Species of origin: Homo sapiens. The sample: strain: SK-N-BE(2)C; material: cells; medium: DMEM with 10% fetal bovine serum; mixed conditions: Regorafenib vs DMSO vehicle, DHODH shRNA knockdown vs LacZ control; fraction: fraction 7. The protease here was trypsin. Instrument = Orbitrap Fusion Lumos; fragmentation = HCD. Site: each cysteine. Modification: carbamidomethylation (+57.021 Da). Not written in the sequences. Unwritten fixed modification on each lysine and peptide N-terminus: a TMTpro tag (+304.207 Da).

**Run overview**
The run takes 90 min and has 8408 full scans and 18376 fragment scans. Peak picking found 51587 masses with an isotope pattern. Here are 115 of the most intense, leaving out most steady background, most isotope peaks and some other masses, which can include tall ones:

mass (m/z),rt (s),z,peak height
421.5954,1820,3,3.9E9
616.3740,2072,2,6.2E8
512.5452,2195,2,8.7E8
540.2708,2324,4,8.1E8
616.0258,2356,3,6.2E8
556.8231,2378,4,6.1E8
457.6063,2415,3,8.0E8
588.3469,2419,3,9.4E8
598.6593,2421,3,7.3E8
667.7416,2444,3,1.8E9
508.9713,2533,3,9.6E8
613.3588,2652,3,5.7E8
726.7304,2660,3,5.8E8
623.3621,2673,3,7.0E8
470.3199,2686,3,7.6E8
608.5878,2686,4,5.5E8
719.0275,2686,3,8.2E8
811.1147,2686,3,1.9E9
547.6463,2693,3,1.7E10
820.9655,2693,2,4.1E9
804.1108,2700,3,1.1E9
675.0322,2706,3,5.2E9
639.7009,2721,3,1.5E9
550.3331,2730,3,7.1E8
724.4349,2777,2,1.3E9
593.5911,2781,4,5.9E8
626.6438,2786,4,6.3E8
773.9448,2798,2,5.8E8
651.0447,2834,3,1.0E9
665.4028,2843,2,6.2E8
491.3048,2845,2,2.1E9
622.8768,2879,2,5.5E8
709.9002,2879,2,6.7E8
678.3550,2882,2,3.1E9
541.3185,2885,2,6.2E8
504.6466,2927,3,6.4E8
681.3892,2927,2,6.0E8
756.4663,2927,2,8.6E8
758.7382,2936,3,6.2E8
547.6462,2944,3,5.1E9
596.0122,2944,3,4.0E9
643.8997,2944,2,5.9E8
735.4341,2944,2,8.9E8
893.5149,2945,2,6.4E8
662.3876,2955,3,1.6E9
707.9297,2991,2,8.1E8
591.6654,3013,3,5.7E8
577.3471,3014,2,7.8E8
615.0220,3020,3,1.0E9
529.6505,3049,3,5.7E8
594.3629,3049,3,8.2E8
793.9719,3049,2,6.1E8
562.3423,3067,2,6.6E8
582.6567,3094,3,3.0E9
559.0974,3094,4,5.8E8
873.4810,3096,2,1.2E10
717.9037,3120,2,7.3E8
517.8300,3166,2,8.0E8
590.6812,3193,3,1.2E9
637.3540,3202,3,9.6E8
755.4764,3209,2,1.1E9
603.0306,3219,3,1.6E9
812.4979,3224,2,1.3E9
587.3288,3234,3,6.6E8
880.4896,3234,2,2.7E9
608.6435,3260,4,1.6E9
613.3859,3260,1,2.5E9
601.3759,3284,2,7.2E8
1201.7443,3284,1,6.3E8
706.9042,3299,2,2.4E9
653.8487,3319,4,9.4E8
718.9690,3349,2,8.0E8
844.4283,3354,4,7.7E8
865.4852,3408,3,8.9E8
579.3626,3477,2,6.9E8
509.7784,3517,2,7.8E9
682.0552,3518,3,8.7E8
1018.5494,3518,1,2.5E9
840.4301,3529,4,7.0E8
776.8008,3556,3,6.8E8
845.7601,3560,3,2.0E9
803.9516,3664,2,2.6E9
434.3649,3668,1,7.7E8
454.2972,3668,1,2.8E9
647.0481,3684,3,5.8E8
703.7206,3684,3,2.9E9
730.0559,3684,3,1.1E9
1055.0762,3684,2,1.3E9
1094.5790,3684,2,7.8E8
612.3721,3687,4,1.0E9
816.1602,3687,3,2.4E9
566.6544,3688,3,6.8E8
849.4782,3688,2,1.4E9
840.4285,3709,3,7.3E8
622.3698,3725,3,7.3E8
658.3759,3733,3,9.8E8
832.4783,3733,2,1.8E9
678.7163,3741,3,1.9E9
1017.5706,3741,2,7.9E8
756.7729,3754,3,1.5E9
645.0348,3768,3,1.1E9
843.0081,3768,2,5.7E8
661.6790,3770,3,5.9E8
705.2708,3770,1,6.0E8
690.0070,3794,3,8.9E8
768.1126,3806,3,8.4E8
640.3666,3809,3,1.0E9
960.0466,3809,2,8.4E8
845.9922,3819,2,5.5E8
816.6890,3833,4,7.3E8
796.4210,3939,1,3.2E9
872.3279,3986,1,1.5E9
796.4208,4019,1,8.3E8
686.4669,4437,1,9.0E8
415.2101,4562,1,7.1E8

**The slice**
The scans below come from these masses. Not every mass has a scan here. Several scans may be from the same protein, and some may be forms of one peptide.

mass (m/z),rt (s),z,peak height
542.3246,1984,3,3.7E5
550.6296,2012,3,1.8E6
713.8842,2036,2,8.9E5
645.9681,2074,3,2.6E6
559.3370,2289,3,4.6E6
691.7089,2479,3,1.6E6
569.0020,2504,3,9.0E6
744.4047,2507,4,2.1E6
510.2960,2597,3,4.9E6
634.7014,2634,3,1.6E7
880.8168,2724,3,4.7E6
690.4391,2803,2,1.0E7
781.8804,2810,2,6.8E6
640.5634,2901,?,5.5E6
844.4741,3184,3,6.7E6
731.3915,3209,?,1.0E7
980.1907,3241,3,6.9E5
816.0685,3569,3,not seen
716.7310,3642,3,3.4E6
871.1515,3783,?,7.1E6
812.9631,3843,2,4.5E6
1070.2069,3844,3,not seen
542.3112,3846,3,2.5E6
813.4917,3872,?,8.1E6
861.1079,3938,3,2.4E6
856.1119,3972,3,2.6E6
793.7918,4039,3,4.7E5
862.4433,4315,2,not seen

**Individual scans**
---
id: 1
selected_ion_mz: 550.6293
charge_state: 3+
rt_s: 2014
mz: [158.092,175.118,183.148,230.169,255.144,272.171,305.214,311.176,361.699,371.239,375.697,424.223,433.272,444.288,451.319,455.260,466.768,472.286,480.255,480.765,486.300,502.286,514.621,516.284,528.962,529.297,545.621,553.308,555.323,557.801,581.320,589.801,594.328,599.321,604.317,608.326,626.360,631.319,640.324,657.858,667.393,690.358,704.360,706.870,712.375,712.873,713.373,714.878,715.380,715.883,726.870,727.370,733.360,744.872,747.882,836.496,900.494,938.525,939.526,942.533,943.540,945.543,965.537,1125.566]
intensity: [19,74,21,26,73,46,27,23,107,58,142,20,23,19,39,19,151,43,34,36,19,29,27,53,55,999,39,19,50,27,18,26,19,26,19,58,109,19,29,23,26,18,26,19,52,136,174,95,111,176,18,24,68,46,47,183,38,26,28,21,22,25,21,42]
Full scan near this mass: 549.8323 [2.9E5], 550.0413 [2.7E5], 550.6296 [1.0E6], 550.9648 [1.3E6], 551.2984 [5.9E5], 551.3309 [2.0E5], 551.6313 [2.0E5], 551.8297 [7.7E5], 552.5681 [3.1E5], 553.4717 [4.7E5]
Call: RCEPIAM(ox)TVPR
Match probability: 99%
Peak assignments:
y_1-NH3+	158.092
y_1+	175.118
y_2-NH3+	255.144
y_2+	272.171
cleaved tag	305.214
b_2++	311.176
y_3+	371.239
b_3++	375.697
b_4++	424.223
y_4-NH3+	455.260
y_4+	472.286
b_5++	480.765
b_6++	516.284
prec-CH4SO+++	529.297
y_5-CH4SO+	555.323
b_7++	589.801
b_2-NH3+	604.317
y_6-CH4SO+	626.360
b_8-H2O++	631.319
b_8++	640.324
y_6+	690.358
b_3-NH3+	733.360
y_8-CH4SO+	836.496
y_8+	900.494
y_9-CH4SO+	965.537
y_10-CH4SO+	1125.566

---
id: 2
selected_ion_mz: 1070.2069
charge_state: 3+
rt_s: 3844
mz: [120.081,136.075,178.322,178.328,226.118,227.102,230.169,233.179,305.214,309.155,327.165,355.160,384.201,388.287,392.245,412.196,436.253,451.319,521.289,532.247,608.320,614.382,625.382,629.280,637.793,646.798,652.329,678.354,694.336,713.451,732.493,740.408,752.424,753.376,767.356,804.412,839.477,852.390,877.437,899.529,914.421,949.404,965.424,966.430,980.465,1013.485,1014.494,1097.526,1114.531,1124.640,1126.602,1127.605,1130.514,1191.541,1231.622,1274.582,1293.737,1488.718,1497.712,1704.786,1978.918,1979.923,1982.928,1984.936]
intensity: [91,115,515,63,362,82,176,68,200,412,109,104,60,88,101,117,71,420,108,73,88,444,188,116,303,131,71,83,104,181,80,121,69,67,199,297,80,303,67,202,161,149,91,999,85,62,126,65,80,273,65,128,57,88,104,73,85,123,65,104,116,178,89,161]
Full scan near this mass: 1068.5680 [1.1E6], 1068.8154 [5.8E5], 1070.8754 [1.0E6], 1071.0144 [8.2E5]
Call: TDSEDNPQTLLFSATCPQWVYK
Match probability: 90%
Peak assignments:
imm. F	120.081
imm. Y	136.075
cleaved tag	305.214
int(PQT-H2O)	309.155
int(PQT)	327.165
int(PQW)	412.196
y_1+	451.319
b_2+	521.289
b_3+	608.320
y_2+	614.382
y_3+	713.451
b_5+	852.390
y_4+	899.529
b_6-NH3+	949.404
b_6+	966.430
y_6+	1124.640
b_8+	1191.541
b_9-H2O+	1274.582

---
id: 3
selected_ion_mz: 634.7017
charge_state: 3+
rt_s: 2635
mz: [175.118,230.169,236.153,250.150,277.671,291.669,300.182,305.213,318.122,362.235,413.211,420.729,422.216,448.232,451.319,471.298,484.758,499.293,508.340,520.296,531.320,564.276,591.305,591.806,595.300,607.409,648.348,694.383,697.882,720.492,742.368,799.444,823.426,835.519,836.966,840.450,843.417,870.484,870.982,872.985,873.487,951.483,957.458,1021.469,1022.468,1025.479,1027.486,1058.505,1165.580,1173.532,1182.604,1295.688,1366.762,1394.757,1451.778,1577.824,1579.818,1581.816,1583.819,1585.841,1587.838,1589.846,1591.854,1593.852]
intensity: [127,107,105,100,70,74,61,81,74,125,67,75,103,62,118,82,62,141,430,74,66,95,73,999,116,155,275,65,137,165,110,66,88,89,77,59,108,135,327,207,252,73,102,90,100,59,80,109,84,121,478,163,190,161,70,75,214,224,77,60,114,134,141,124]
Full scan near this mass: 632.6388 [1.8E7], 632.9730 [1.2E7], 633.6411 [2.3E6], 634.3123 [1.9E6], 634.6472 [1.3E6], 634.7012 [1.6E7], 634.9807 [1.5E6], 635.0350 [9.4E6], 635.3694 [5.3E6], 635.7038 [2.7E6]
Call: SRYEQVDLVGK
Match probability: 99%
Peak assignments:
cleaved tag	305.213
b_4++	420.729
y_1+	451.319
b_5++	484.758
y_2+	508.340
b_2-NH3+	531.320
b_7++	591.806
y_3+	607.409
b_8++	648.348
b_3-NH3+	694.383
b_9++	697.882
y_4+	720.492
b_4-NH3+	823.426
y_5+	835.519
b_4+	840.450
b_5-NH3+	951.483
b_7-NH3+	1165.580
b_7+	1182.604
b_8+	1295.688
a_9+	1366.762
b_9+	1394.757
b_10+	1451.778

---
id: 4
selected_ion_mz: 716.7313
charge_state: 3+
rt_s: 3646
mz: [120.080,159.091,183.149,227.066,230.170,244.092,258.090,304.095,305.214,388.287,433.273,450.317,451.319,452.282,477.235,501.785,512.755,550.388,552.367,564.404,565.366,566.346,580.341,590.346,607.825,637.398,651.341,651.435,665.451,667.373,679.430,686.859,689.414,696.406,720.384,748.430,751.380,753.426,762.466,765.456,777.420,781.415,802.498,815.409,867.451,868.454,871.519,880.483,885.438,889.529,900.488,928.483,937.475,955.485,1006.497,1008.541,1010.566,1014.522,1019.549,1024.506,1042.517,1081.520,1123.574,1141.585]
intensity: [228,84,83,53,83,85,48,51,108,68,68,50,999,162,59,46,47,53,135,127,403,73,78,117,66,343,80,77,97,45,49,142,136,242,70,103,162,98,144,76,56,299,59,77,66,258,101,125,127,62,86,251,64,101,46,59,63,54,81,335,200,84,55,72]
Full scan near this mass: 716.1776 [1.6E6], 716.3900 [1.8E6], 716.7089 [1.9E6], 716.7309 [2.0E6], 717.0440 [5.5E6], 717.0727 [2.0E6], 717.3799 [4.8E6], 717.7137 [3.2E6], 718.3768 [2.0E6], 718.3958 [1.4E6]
Call: GAFSNFPISEETIK
Match probability: 99%
Peak assignments:
imm. F	120.080
cleaved tag	305.214
b_2+	433.273
y_1+	451.319
y_2+	564.404
b_3+	580.341
y_3+	665.451
b_4+	667.373
a_5+	753.426
b_5+	781.415
a_6+	900.488
b_6+	928.483
y_6+	1010.566

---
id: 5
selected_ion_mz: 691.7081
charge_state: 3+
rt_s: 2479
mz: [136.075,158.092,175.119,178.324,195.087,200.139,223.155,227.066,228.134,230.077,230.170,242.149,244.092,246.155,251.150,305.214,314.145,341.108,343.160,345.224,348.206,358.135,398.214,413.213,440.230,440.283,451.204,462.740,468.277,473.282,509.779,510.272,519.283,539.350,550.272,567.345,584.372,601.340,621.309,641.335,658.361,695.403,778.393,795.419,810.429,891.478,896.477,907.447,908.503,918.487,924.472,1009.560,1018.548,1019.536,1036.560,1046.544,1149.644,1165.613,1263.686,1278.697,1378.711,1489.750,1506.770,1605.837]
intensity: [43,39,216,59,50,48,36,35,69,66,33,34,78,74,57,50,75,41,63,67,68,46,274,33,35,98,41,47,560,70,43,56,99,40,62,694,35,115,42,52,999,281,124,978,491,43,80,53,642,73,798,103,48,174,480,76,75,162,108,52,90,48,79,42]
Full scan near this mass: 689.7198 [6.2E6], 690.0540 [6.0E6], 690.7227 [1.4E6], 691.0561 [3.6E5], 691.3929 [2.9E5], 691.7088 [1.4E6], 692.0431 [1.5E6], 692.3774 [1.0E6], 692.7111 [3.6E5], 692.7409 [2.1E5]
Call: YVQDNIQLHGQQVAR
Match probability: 99%
Peak assignments:
imm. Y	136.075
y_1-NH3+	158.092
y_1+	175.119
int(HG)	195.087
int(VQ-CO)	200.139
int(LH-CO)	223.155
int(VQ)	228.134
int(DN)	230.077
int(IQ)	242.149
int(QD)	244.092
y_2+	246.155
int(LH)	251.150
cleaved tag	305.214
int(GQQ)	314.145
int(VQD)	343.160
y_3+	345.224
int(QDN)	358.135
y_7++	398.214
int(GQQV)	413.213
a_1+	440.283
int(HGQQ)	451.204
b_1+	468.277
y_4+	473.282
y_9-NH3++	510.272
a_2+	539.350
b_2+	567.345
y_5+	601.340
y_6-NH3+	641.335
y_6+	658.361
b_3+	695.403
y_7-NH3+	778.393
y_7+	795.419
b_4+	810.429
y_8-NH3+	891.478
a_5+	896.477
b_5-NH3+	907.447
y_8+	908.503
b_5+	924.472
b_6-H2O+	1019.536
y_9+	1036.560
y_10+	1149.644
b_7+	1165.613
y_11+	1263.686
b_8+	1278.697
y_12+	1378.711
y_13-NH3+	1489.750
y_13+	1506.770
y_14+	1605.837

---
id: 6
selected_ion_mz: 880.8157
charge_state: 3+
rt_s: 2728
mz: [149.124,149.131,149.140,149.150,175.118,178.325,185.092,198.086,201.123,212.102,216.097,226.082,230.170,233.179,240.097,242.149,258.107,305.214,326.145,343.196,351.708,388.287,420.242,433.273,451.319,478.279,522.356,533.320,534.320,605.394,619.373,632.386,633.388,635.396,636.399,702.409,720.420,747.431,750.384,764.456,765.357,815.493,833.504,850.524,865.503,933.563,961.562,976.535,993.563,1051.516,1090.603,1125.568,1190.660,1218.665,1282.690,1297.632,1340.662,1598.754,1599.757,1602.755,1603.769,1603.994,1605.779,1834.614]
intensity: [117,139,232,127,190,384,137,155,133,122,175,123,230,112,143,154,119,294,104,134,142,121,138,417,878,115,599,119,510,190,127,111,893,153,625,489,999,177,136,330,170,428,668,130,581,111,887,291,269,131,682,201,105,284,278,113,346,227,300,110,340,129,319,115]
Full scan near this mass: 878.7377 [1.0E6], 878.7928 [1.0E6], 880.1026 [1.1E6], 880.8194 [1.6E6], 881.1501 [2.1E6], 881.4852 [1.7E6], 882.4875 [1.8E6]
Call: QTVSLQEQNTTLQTQNAK
Match probability: 99%
Peak assignments:
int(NT-H2O)	198.086
int(TV)	201.123
int(NT)	216.097
int(QE-H2O)	240.097
int(LQ)	242.149
int(QE)	258.107
cleaved tag	305.214
int(TLQ)	343.196
b_1+	433.273
y_1+	451.319
y_2+	522.356
b_2+	534.320
a_3+	605.394
y_3-NH3+	619.373
b_3+	633.388
y_3+	636.399
b_4-H2O+	702.409
b_4+	720.420
y_4-NH3+	747.431
y_4+	764.456
b_5-H2O+	815.493
b_5+	833.504
y_5+	865.503
a_6+	933.563
b_6+	961.562
y_6-NH3+	976.535
y_6+	993.563
b_7+	1090.603
y_8-NH3+	1190.660
b_8+	1218.665

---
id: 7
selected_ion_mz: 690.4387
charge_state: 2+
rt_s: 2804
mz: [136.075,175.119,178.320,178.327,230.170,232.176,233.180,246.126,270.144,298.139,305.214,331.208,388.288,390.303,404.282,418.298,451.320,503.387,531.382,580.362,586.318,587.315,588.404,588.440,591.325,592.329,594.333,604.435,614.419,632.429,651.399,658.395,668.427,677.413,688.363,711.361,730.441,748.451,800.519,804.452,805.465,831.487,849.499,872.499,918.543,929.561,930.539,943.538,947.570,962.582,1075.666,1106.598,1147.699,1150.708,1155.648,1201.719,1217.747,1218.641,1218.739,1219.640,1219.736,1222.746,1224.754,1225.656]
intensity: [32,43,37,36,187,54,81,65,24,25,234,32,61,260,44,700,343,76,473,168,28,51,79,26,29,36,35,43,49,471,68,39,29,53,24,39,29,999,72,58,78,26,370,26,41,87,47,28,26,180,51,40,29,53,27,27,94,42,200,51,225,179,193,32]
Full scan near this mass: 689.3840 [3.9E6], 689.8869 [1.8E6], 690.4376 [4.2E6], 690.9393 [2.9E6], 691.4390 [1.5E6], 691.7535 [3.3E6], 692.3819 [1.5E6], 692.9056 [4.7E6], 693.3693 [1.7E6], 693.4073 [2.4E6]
Call: LITPAEK
Match probability: 99%
Peak assignments:
int(TPA)	270.144
int(PAE)	298.139
cleaved tag	305.214
a_1+	390.303
b_1+	418.298
y_1+	451.320
a_2+	503.387
b_2+	531.382
y_2+	580.362
a_3+	604.435
b_3-H2O+	614.419
b_3+	632.429
y_3+	651.399
y_4-H2O+	730.441
y_4+	748.451
b_5+	800.519
y_5-H2O+	831.487
y_5+	849.499
b_6+	929.561
y_6+	962.582

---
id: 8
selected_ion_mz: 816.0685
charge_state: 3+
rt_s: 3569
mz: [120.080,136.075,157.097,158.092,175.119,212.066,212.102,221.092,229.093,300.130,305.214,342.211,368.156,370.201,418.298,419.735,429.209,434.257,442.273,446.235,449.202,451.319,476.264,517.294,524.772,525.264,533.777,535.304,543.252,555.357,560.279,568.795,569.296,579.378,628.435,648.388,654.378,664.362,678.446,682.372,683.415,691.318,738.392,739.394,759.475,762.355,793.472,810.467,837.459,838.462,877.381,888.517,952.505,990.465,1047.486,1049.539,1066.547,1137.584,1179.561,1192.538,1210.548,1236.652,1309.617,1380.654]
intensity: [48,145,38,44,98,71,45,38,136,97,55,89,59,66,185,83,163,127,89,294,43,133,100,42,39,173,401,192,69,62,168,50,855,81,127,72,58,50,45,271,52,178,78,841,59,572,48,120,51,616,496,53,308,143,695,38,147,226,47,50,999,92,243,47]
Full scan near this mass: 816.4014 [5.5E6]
Call: ETFGVNNAVYGIDAMNPSSR
Match probability: 99%
Peak assignments:
imm. F	120.080
imm. Y	136.075
int(GV)	157.097
y_1-NH3+	158.092
y_1+	175.119
int(NP)	212.102
int(YG)	221.092
int(NN)	229.093
int(NNA)	300.130
cleaved tag	305.214
y_4-NH3+	429.209
b_1+	434.257
y_4+	446.235
int(YGID)	449.202
b_2-H2O+	517.294
b_2+	535.304
y_5-NH3+	543.252
y_5+	560.279
a_3+	654.378
b_3-H2O+	664.362
b_3+	682.372
y_6+	691.318
b_4+	739.394
y_7+	762.355
a_5+	810.467
b_5+	838.462
y_8+	877.381
b_6+	952.505
y_9+	990.465
y_10+	1047.486
b_7+	1066.547
b_8+	1137.584
y_11-H2O+	1192.538
y_11+	1210.548
b_9+	1236.652
y_12+	1309.617
y_13+	1380.654

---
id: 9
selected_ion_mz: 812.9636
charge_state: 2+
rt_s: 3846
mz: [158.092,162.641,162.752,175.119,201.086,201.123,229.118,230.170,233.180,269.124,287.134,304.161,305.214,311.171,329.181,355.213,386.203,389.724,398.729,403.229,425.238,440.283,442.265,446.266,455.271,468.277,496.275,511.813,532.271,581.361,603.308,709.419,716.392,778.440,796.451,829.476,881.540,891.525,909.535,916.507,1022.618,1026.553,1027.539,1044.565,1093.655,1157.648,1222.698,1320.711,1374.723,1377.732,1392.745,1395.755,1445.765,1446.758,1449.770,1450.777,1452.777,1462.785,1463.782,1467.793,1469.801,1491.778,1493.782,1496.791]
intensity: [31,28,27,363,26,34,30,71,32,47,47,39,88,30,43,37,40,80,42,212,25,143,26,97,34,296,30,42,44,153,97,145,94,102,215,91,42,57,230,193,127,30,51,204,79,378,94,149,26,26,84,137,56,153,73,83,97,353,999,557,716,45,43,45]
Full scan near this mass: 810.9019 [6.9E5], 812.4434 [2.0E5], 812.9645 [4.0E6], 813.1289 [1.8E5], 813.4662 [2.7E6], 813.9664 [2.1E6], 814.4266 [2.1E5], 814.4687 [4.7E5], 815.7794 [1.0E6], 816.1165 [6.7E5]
Call: YLQSLLAEVER
Match probability: 99%
Peak assignments:
y_1-NH3+	158.092
y_1+	175.119
int(AE)	201.086
int(SL)	201.123
int(EV)	229.118
y_2-NH3+	287.134
y_2+	304.161
cleaved tag	305.214
int(LQS-H2O)	311.171
int(LQS)	329.181
y_3-NH3+	386.203
y_3+	403.229
a_1+	440.283
int(LQSL)	442.265
b_1+	468.277
y_4+	532.271
b_2+	581.361
y_5+	603.308
b_3+	709.419
y_6+	716.392
b_4-H2O+	778.440
b_4+	796.451
y_7+	829.476
a_5+	881.540
b_5-H2O+	891.525
b_5+	909.535
y_8+	916.507
b_6+	1022.618
y_9-H2O+	1026.553
y_9-NH3+	1027.539
y_9+	1044.565
b_7+	1093.655
y_10+	1157.648
b_8+	1222.698

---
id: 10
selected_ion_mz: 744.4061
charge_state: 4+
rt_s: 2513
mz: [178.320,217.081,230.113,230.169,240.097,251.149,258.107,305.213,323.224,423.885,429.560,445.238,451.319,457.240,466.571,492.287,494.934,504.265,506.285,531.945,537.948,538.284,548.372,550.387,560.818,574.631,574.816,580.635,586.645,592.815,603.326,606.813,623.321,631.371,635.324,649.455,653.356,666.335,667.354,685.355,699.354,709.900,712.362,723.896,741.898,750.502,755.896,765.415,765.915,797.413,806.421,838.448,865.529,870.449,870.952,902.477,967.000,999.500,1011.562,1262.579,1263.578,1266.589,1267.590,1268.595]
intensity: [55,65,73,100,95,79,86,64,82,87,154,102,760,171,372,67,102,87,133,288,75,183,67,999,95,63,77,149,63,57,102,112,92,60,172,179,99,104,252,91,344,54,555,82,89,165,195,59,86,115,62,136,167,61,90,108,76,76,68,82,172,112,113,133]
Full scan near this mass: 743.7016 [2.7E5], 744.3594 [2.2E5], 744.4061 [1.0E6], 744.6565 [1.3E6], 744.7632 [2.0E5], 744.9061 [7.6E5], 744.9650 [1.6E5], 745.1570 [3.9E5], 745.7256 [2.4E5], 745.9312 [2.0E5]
Call: RGAGM(ox)PGQHGQITQQELDTVVK
Match probability: 98%
Peak assignments:
int(DT)	217.081
int(TQ)	230.113
int(QE-H2O)	240.097
int(QE)	258.107
cleaved tag	305.213
b_10+++	423.885
y_1+	451.319
b_11+++	466.571
b_12+++	504.265
b_13+++	537.948
b_8++	538.284
y_2+	550.387
b_14+++	580.635
b_9++	606.813
b_15+++	623.321
b_10++	635.324
y_3+	649.455
b_16+++	666.335
b_11++	699.354
y_4+	750.502
b_12++	755.896
b_13-H2O++	797.413
b_13++	806.421
y_5+	865.529
b_14++	870.449
b_14++ 13C	870.952
b_8-CH4SO+	1011.562

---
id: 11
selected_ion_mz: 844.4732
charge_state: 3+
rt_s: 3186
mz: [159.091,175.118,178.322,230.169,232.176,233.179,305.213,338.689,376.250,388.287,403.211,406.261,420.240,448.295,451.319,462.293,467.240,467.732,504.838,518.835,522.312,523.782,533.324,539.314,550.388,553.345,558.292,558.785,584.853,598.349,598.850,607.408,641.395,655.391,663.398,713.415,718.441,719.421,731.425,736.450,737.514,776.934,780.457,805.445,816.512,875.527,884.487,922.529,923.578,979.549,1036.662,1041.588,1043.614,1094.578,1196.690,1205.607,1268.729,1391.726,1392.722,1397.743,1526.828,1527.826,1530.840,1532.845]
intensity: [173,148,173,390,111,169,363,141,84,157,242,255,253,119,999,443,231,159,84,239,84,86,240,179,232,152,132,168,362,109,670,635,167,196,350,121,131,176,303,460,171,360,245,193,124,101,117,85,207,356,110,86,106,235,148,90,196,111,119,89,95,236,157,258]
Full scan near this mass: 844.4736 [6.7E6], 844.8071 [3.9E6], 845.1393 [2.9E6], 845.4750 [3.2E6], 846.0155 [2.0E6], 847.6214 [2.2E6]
Call: KGEICIQDGWEGVK
Match probability: 99%
Peak assignments:
imm. W	159.091
cleaved tag	305.213
y_1+	451.319
b_3++	462.293
b_4++	518.835
y_2+	550.388
b_5++	598.850
y_3+	607.408
b_6++	655.391
y_4-H2O+	718.441
b_7++	719.421
y_4+	736.450
b_1+	737.514
b_8++	776.934
b_9++	805.445
y_5+	922.529
b_3+	923.578
y_6+	979.549
b_4+	1036.662
y_7+	1094.578
b_5+	1196.690
y_8-NH3+	1205.607

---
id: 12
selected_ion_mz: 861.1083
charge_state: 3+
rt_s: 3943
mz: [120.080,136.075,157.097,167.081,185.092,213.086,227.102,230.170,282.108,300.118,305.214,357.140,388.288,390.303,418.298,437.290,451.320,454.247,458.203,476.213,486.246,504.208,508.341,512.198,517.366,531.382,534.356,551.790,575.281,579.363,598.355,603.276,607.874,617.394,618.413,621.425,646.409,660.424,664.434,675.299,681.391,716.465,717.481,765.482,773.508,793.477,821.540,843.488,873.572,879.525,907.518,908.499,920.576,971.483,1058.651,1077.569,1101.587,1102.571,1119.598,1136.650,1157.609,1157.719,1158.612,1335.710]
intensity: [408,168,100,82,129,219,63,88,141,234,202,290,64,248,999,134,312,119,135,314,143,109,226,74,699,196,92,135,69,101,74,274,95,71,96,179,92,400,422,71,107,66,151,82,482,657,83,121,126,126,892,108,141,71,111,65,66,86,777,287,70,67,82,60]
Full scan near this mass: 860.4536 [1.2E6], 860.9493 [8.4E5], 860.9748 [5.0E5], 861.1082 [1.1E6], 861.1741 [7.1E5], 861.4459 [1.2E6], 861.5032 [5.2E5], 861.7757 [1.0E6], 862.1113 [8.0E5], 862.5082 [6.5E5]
Call: LLELFTDLSCNPEM(ox)M(ox)K
Match probability: 99%
Peak assignments:
imm. F	120.080
cleaved tag	305.214
a_1+	390.303
b_1+	418.298
y_1+	451.320
y_5-CH4SO++	454.247
y_5++	486.246
b_2+	531.382
y_2-CH4SO+	534.356
y_2+	598.355
b_3+	660.424
y_3-CH4SO+	681.391
b_4+	773.508
b_5+	920.576
y_5+	971.483
b_7+	1136.650

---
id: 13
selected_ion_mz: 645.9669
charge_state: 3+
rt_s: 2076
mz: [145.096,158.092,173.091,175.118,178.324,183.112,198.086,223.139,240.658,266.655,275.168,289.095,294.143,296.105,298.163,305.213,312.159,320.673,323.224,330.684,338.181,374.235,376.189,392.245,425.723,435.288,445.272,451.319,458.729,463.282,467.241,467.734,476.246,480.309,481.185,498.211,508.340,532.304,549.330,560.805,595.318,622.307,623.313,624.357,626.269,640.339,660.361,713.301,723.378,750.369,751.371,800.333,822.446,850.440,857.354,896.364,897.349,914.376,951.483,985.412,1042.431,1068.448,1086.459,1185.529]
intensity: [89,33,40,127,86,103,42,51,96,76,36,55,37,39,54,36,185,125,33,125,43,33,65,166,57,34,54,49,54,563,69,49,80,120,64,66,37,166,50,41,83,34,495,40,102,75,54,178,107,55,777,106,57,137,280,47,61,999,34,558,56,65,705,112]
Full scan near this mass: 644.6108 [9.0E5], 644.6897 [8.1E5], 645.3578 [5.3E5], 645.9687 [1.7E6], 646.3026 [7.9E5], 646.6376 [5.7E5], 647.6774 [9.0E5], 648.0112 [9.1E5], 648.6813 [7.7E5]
Call: SACQVTAGGSSQCYR
Match probability: 99%
Peak assignments:
int(TA-CO)	145.096
y_1-NH3+	158.092
int(TA)	173.091
y_1+	175.118
int(CQ)	289.095
cleaved tag	305.213
y_2+	338.181
b_1+	392.245
a_2+	435.288
b_2-H2O+	445.272
b_2+	463.282
y_3-NH3+	481.185
y_3+	498.211
a_3+	595.318
b_3+	623.313
y_4+	626.269
y_5+	713.301
a_4+	723.378
b_4+	751.371
y_6+	800.333
a_5+	822.446
b_5+	850.440
y_7+	857.354
y_8-H2O+	896.364
y_8-NH3+	897.349
y_8+	914.376
b_6+	951.483
y_9+	985.412
y_10-H2O+	1068.448
y_10+	1086.459
y_11+	1185.529

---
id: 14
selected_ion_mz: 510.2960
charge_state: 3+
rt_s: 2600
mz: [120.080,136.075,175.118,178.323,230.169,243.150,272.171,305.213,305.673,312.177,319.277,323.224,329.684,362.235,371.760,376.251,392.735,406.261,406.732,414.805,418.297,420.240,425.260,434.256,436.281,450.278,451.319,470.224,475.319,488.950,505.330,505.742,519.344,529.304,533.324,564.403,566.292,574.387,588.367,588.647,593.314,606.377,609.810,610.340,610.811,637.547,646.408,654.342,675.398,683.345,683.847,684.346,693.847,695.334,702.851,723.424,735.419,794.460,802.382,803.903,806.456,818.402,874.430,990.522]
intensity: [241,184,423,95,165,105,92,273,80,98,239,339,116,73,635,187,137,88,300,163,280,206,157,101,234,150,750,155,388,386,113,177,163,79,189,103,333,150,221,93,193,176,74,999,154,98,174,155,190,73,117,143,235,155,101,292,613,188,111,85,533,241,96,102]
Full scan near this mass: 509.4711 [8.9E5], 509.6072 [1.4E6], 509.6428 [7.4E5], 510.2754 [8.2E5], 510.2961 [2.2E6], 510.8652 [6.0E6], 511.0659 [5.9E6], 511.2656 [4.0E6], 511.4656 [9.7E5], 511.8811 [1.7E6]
Call: ITSEAIGQLHR
Match probability: 99%
Peak assignments:
y_1+	175.118
cleaved tag	305.213
y_5++	305.673
y_2+	312.177
b_1+	418.297
y_3+	425.260
b_2+	519.344
b_3-H2O+	588.367
y_5-NH3+	593.314
b_3+	606.377
y_5+	610.340
y_6+	723.424
b_4+	735.419
y_7+	794.460
b_5+	806.456

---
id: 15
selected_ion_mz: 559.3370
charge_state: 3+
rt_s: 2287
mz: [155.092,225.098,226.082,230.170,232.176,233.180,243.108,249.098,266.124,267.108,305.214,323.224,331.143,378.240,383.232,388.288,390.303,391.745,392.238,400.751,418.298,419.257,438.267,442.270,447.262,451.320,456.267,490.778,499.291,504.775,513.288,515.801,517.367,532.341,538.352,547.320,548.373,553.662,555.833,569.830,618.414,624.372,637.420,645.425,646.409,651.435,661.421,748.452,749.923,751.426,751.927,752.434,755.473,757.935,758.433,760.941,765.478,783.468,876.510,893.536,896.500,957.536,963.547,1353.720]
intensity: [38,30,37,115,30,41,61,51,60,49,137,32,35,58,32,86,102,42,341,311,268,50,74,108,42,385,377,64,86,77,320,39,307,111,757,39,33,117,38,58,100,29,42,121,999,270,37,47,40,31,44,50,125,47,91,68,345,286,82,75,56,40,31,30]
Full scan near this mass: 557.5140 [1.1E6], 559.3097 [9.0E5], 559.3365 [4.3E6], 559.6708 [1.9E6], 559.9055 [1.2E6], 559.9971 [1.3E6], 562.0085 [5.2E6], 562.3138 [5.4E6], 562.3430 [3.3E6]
Call: IVEHQNLSK
Match probability: 99%
Peak assignments:
int(QN)	243.108
int(EH-H2O)	249.098
int(HQ)	266.124
int(EH)	267.108
cleaved tag	305.214
b_4-H2O++	383.232
a_1+	390.303
b_4++	392.238
b_1+	418.298
y_5-H2O++	438.267
b_5-H2O++	447.262
y_1+	451.320
b_5++	456.267
b_6-NH3++	504.775
b_6++	513.288
y_6++	515.801
b_2+	517.367
y_2+	538.352
prec-NH3+++	553.662
b_7++	569.830
a_3+	618.414
b_3+	646.409
y_3+	651.435
y_4-NH3+	748.452
a_4+	755.473
y_4+	765.478
b_4+	783.468
y_5-NH3+	876.510
y_5+	893.536

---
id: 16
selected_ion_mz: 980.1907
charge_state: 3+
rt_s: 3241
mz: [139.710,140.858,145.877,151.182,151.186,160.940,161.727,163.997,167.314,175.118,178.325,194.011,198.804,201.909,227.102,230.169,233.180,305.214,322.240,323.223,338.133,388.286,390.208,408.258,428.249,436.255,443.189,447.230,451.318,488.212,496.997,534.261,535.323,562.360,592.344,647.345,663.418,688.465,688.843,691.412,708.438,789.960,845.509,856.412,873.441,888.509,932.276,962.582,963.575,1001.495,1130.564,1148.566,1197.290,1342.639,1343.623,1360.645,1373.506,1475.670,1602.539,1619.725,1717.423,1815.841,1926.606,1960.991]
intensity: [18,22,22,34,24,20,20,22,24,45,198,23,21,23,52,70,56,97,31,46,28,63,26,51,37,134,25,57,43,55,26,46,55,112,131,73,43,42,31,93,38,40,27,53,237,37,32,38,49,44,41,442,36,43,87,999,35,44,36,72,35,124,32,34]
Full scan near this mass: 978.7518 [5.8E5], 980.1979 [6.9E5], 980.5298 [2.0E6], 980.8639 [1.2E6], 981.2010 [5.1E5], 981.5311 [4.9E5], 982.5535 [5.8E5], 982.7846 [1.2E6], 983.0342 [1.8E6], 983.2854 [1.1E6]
Call: MVGVKPVGSDPDFQPELSGAGSR
Match probability: 99%
Peak assignments:
y_1+	175.118
int(PE)	227.102
cleaved tag	305.214
y_4+	390.208
a_1+	408.258
b_1+	436.255
y_5+	447.230
int(PDFQ)	488.212
y_6+	534.261
b_2+	535.323
b_5++	562.360
b_3+	592.344
y_7+	647.345
a_4+	663.418
int(VGVK)	688.465
b_4+	691.412
b_10++	789.960
y_9-NH3+	856.412
y_9+	873.441
y_10+	1001.495
y_11-H2O+	1130.564
y_11+	1148.566
y_13-H2O+	1342.639
y_13-NH3+	1343.623
y_13+	1360.645
y_14+	1475.670
y_16+	1619.725
y_18+	1815.841

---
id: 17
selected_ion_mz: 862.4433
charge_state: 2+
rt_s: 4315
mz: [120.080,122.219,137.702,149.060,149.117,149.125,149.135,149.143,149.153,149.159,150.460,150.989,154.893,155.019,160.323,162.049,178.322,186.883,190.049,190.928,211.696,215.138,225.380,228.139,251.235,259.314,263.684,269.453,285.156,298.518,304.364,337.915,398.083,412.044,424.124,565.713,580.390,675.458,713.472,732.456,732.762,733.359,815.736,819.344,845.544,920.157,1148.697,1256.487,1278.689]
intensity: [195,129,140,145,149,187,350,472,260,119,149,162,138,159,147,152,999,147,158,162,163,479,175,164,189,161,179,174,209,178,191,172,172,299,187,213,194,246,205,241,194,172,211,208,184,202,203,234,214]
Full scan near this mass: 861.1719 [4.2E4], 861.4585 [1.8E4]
Call: no reliable match

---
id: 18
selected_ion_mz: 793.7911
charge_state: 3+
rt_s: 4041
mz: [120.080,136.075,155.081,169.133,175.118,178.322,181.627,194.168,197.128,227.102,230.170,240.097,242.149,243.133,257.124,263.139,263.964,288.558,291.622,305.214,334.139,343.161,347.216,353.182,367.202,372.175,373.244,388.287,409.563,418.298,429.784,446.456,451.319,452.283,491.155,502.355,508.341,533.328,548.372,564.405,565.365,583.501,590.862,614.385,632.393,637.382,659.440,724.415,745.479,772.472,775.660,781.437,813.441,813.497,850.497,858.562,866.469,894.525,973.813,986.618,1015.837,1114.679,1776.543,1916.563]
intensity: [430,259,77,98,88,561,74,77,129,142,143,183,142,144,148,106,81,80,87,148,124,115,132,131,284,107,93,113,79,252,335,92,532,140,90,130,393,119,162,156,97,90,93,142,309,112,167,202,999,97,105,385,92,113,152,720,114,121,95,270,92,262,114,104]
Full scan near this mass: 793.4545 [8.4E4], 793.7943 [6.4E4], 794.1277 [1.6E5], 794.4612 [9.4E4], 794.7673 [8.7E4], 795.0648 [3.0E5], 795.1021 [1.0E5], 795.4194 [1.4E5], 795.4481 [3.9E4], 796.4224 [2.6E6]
Call: IDVLLQQIEELGSEGK
Match probability: 99%
Peak assignments:
int(LQ)	242.149
int(IE)	243.133
int(QQ)	257.124
cleaved tag	305.214
int(IEE)	372.175
b_1+	418.298
y_1+	451.319
y_2+	508.341
b_2+	533.328
b_3-H2O+	614.385
b_3+	632.393
y_3+	637.382
y_4+	724.415
b_4+	745.479
y_5+	781.437
b_5+	858.562
y_6+	894.525
b_6+	986.618
b_7+	1114.679

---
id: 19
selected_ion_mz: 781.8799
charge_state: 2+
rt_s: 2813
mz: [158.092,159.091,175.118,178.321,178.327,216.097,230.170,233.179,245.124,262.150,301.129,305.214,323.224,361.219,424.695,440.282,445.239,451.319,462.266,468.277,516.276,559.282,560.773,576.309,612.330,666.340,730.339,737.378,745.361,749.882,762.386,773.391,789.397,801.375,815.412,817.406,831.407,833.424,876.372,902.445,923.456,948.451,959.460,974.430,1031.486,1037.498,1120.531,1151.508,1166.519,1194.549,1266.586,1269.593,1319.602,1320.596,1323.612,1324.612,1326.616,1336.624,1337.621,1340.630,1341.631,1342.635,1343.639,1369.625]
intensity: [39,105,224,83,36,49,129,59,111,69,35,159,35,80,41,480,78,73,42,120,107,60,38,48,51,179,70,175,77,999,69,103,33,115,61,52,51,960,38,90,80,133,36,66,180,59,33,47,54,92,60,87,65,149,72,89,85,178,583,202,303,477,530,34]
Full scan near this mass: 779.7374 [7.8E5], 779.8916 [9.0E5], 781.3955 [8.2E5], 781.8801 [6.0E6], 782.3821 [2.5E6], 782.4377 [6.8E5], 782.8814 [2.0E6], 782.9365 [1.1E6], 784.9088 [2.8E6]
Call: YM(ox)DAWNTVSR
Match probability: 99%
Peak assignments:
y_1-NH3+	158.092
imm. W	159.091
y_1+	175.118
y_2-NH3+	245.124
y_2+	262.150
cleaved tag	305.214
y_3+	361.219
a_1+	440.282
y_4-NH3+	445.239
y_4+	462.266
b_1+	468.277
y_5-NH3+	559.282
y_5+	576.309
b_3-CH4SO+	666.340
b_3+	730.339
b_4-CH4SO+	737.378
y_6-NH3+	745.361
prec-CH4SO++	749.882
y_6+	762.386
b_4+	801.375
y_7-H2O+	815.412
y_7+	833.424
b_5-CH4SO+	923.456
y_8+	948.451
y_9-CH4SO+	1031.486
b_6-CH4SO+	1037.498

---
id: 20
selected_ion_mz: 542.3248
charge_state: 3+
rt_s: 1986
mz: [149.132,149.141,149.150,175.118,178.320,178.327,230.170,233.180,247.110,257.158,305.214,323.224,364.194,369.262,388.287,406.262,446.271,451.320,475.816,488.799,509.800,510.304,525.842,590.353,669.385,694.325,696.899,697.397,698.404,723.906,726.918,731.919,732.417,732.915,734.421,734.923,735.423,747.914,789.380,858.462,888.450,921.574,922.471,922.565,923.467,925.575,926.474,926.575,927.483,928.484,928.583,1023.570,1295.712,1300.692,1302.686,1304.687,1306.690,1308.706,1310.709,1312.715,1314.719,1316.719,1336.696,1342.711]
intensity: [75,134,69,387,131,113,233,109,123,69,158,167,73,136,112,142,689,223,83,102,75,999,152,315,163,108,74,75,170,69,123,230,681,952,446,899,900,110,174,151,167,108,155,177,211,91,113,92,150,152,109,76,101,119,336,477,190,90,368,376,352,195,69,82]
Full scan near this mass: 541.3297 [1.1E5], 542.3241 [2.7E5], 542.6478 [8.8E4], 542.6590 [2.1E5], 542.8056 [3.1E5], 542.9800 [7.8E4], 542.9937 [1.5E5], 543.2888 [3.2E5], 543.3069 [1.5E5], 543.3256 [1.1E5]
Call: KVNNDASLR
Match probability: 90%
Peak assignments:
y_1+	175.118
cleaved tag	305.214
b_1++	369.262
y_4+	446.271
b_3++	475.816
b_5++	590.353
b_7++	669.385
y_7+	789.380
y_8+	888.450

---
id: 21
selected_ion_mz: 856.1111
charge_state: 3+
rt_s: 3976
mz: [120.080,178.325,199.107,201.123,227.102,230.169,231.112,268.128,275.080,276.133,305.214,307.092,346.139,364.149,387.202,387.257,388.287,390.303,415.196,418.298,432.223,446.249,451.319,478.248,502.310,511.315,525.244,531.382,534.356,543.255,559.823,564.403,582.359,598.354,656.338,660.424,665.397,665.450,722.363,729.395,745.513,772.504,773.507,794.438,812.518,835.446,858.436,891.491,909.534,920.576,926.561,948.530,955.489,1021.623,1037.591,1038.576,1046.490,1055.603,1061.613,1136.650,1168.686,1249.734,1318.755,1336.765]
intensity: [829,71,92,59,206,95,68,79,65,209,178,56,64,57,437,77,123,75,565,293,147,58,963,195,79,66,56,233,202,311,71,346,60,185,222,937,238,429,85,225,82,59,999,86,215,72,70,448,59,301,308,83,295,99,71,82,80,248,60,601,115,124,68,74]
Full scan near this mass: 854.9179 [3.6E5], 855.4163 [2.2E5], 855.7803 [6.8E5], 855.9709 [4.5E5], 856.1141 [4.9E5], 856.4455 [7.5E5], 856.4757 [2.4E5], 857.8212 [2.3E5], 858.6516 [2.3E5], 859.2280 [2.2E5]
Call: LLELFTDLSCNPEMM(ox)K as its M+1 isotope
Match probability: 75%
Other possibilities: LLELFTDLSCNPEM(ox)MK as its M+1 isotope [20%]
These differ only in where the modification sits.
Peak assignments (best match):
imm. F	120.080
int(PE-CO)	199.107
int(LS)	201.123
int(PE)	227.102
int(CN)	275.080
cleaved tag	305.214
int(FTD-H2O)	346.139
int(FTD)	364.149
a_1+	390.303
b_1+	418.298
y_5-CH4SO++	446.249
y_1+	451.319
y_5++	478.248
b_2+	531.382
y_2-CH4SO+	534.356
y_2+	598.354
b_3+	660.424
y_3-CH4SO+	665.397
y_3+	729.395
a_4+	745.513
b_4+	773.507
y_4-CH4SO+	794.438
y_4+	858.436
y_5-CH4SO+	891.491
b_5+	920.576
y_5+	955.489
b_6+	1021.623
b_7+	1136.650
b_8+	1249.734
b_9-H2O+	1318.755
b_9+	1336.765

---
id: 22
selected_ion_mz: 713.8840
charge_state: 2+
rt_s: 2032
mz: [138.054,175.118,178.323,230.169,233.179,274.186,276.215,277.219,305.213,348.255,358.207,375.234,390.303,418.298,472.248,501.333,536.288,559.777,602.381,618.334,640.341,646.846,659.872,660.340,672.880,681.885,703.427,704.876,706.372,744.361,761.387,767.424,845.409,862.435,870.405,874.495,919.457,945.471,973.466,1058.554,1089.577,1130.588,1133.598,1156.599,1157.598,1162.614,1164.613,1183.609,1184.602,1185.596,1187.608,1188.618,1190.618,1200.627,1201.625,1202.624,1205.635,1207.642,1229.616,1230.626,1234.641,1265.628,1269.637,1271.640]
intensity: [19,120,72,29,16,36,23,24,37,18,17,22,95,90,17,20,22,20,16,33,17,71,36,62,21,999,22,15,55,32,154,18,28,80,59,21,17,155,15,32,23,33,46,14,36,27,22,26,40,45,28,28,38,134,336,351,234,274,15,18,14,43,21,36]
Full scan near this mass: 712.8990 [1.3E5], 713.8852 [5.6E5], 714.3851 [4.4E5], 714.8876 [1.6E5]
Call: LM(ox)TTGNNTVR
Match probability: 99%
Peak assignments:
y_1+	175.118
y_2+	274.186
cleaved tag	305.213
y_3-NH3+	358.207
y_3+	375.234
a_1+	390.303
b_1+	418.298
y_4-NH3+	472.248
b_2-CH4SO+	501.333
b_3-CH4SO+	602.381
y_6+	660.340
prec-CH4SO++	681.885
b_4-CH4SO+	703.427
prec-H2O++	704.876
y_7-NH3+	744.361
y_7+	761.387
b_4+	767.424
y_8-NH3+	845.409
y_8+	862.435
b_6-CH4SO+	874.495
y_9-CH4SO+	945.471
b_8-CH4SO+	1089.577
b_9-H2O+	1234.641

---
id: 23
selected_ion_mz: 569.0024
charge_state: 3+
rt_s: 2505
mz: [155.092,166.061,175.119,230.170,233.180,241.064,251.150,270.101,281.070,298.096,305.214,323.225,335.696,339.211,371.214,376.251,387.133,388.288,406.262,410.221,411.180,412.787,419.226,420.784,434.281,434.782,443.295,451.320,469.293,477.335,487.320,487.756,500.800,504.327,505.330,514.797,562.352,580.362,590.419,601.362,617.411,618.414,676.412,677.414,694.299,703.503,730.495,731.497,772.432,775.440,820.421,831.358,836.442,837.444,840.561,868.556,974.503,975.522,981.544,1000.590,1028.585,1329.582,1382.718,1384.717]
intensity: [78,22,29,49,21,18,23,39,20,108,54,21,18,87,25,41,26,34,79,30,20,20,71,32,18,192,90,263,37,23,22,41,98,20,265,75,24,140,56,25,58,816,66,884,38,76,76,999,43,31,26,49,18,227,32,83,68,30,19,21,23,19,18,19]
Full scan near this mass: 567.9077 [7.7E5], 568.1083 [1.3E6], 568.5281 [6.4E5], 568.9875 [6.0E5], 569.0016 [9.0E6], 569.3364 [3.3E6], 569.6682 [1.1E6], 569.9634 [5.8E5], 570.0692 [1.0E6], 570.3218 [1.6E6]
Call: TVLIHCPEK
Match probability: 99%
Peak assignments:
int(IH)	251.150
int(HC-CO)	270.101
int(HC)	298.096
cleaved tag	305.214
y_3++	339.211
int(CPE)	387.133
b_1+	406.262
y_4-H2O++	410.221
int(IHC)	411.180
y_4++	419.226
b_5++	434.782
y_1+	451.320
a_2+	477.335
b_2-H2O+	487.320
y_5++	487.756
b_2+	505.330
b_6++	514.797
y_2-H2O+	562.352
y_2+	580.362
a_3+	590.419
b_3+	618.414
y_3+	677.414
a_4+	703.503
b_4+	731.497
y_4-NH3+	820.421
y_4+	837.444
a_5+	840.561
b_5+	868.556
y_5+	974.503
a_6+	1000.590
b_6+	1028.585

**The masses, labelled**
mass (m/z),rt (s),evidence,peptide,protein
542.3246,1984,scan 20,KVNNDASLR,CCDC88A
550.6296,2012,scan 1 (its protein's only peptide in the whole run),RCEPIAM(ox)TVPR,CORO1A (rests on one peptide)
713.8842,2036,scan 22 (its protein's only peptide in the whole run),LM(ox)TTGNNTVR,UBE2Z (rests on one peptide)
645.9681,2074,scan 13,SACQVTAGGSSQCYR,TTF2
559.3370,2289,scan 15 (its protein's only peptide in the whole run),IVEHQNLSK,ESF1 (rests on one peptide)
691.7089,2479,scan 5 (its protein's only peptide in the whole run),YVQDNIQLHGQQVAR,MTRR (rests on one peptide)
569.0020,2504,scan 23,TVLIHCPEK,MTPAP
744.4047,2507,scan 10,RGAGM(ox)PGQHGQITQQELDTVVK,LMAN1
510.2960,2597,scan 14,ITSEAIGQLHR,TTF2
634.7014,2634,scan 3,SRYEQVDLVGK,DDX50
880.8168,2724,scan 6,QTVSLQEQNTTLQTQNAK,CCDC88A
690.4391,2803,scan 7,LITPAEK,BROX
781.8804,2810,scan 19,YM(ox)DAWNTVSR,TIMM13
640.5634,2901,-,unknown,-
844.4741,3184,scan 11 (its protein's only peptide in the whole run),KGEICIQDGWEGVK,RAB39A (rests on one peptide)
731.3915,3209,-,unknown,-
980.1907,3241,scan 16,MVGVKPVGSDPDFQPELSGAGSR,TXNL1
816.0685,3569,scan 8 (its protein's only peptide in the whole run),ETFGVNNAVYGIDAMNPSSR,EIF3J (rests on one peptide)
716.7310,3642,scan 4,GAFSNFPISEETIK,DDX50 (or a close relative)
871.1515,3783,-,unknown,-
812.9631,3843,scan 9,YLQSLLAEVER,LUC7L3
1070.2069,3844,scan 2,TDSEDNPQTLLFSATCPQWVYK,DDX50
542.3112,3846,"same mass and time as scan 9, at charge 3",YLQSLLAEVER,LUC7L3
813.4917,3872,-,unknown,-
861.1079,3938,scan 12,LLELFTDLSCNPEM(ox)M(ox)K,BROX
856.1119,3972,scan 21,LLELFTDLSCNPEMM(ox)K as its M+1 isotope (site uncertain),BROX
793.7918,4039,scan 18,IDVLLQQIEELGSEGK,LUC7L3
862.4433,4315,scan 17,unknown,-

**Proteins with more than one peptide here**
- Scans 2, 3 and 4: 3 peptides of ATP-dependent RNA helicase DDX50 (DDX50, Q9BQ39). These scans cover residues 137-150, 314-335 and 343-353 of its 737 residues. 1 of the peptides could also come from a close relative.
- Scans 6 and 20: 2 peptides of Girdin (CCDC88A, Q3V6T2). These scans cover residues 67-75 and 1089-1106 of its 1871 residues.
- Scans 7, 12 and 21: 2 peptides of BRO1 domain-containing protein BROX (BROX, Q5VW32). These scans cover residues 43-58 and 165-171 of its 411 residues.
- Scans 9 and 18: 2 peptides of Luc7-like protein 3 (LUC7L3, O95232). These scans cover residues 88-98 and 136-151 of its 432 residues.
- Scans 13 and 14: 2 peptides of Transcription termination factor 2 (TTF2, Q9UNY4). These scans cover residues 510-524 and 538-548 of its 1162 residues.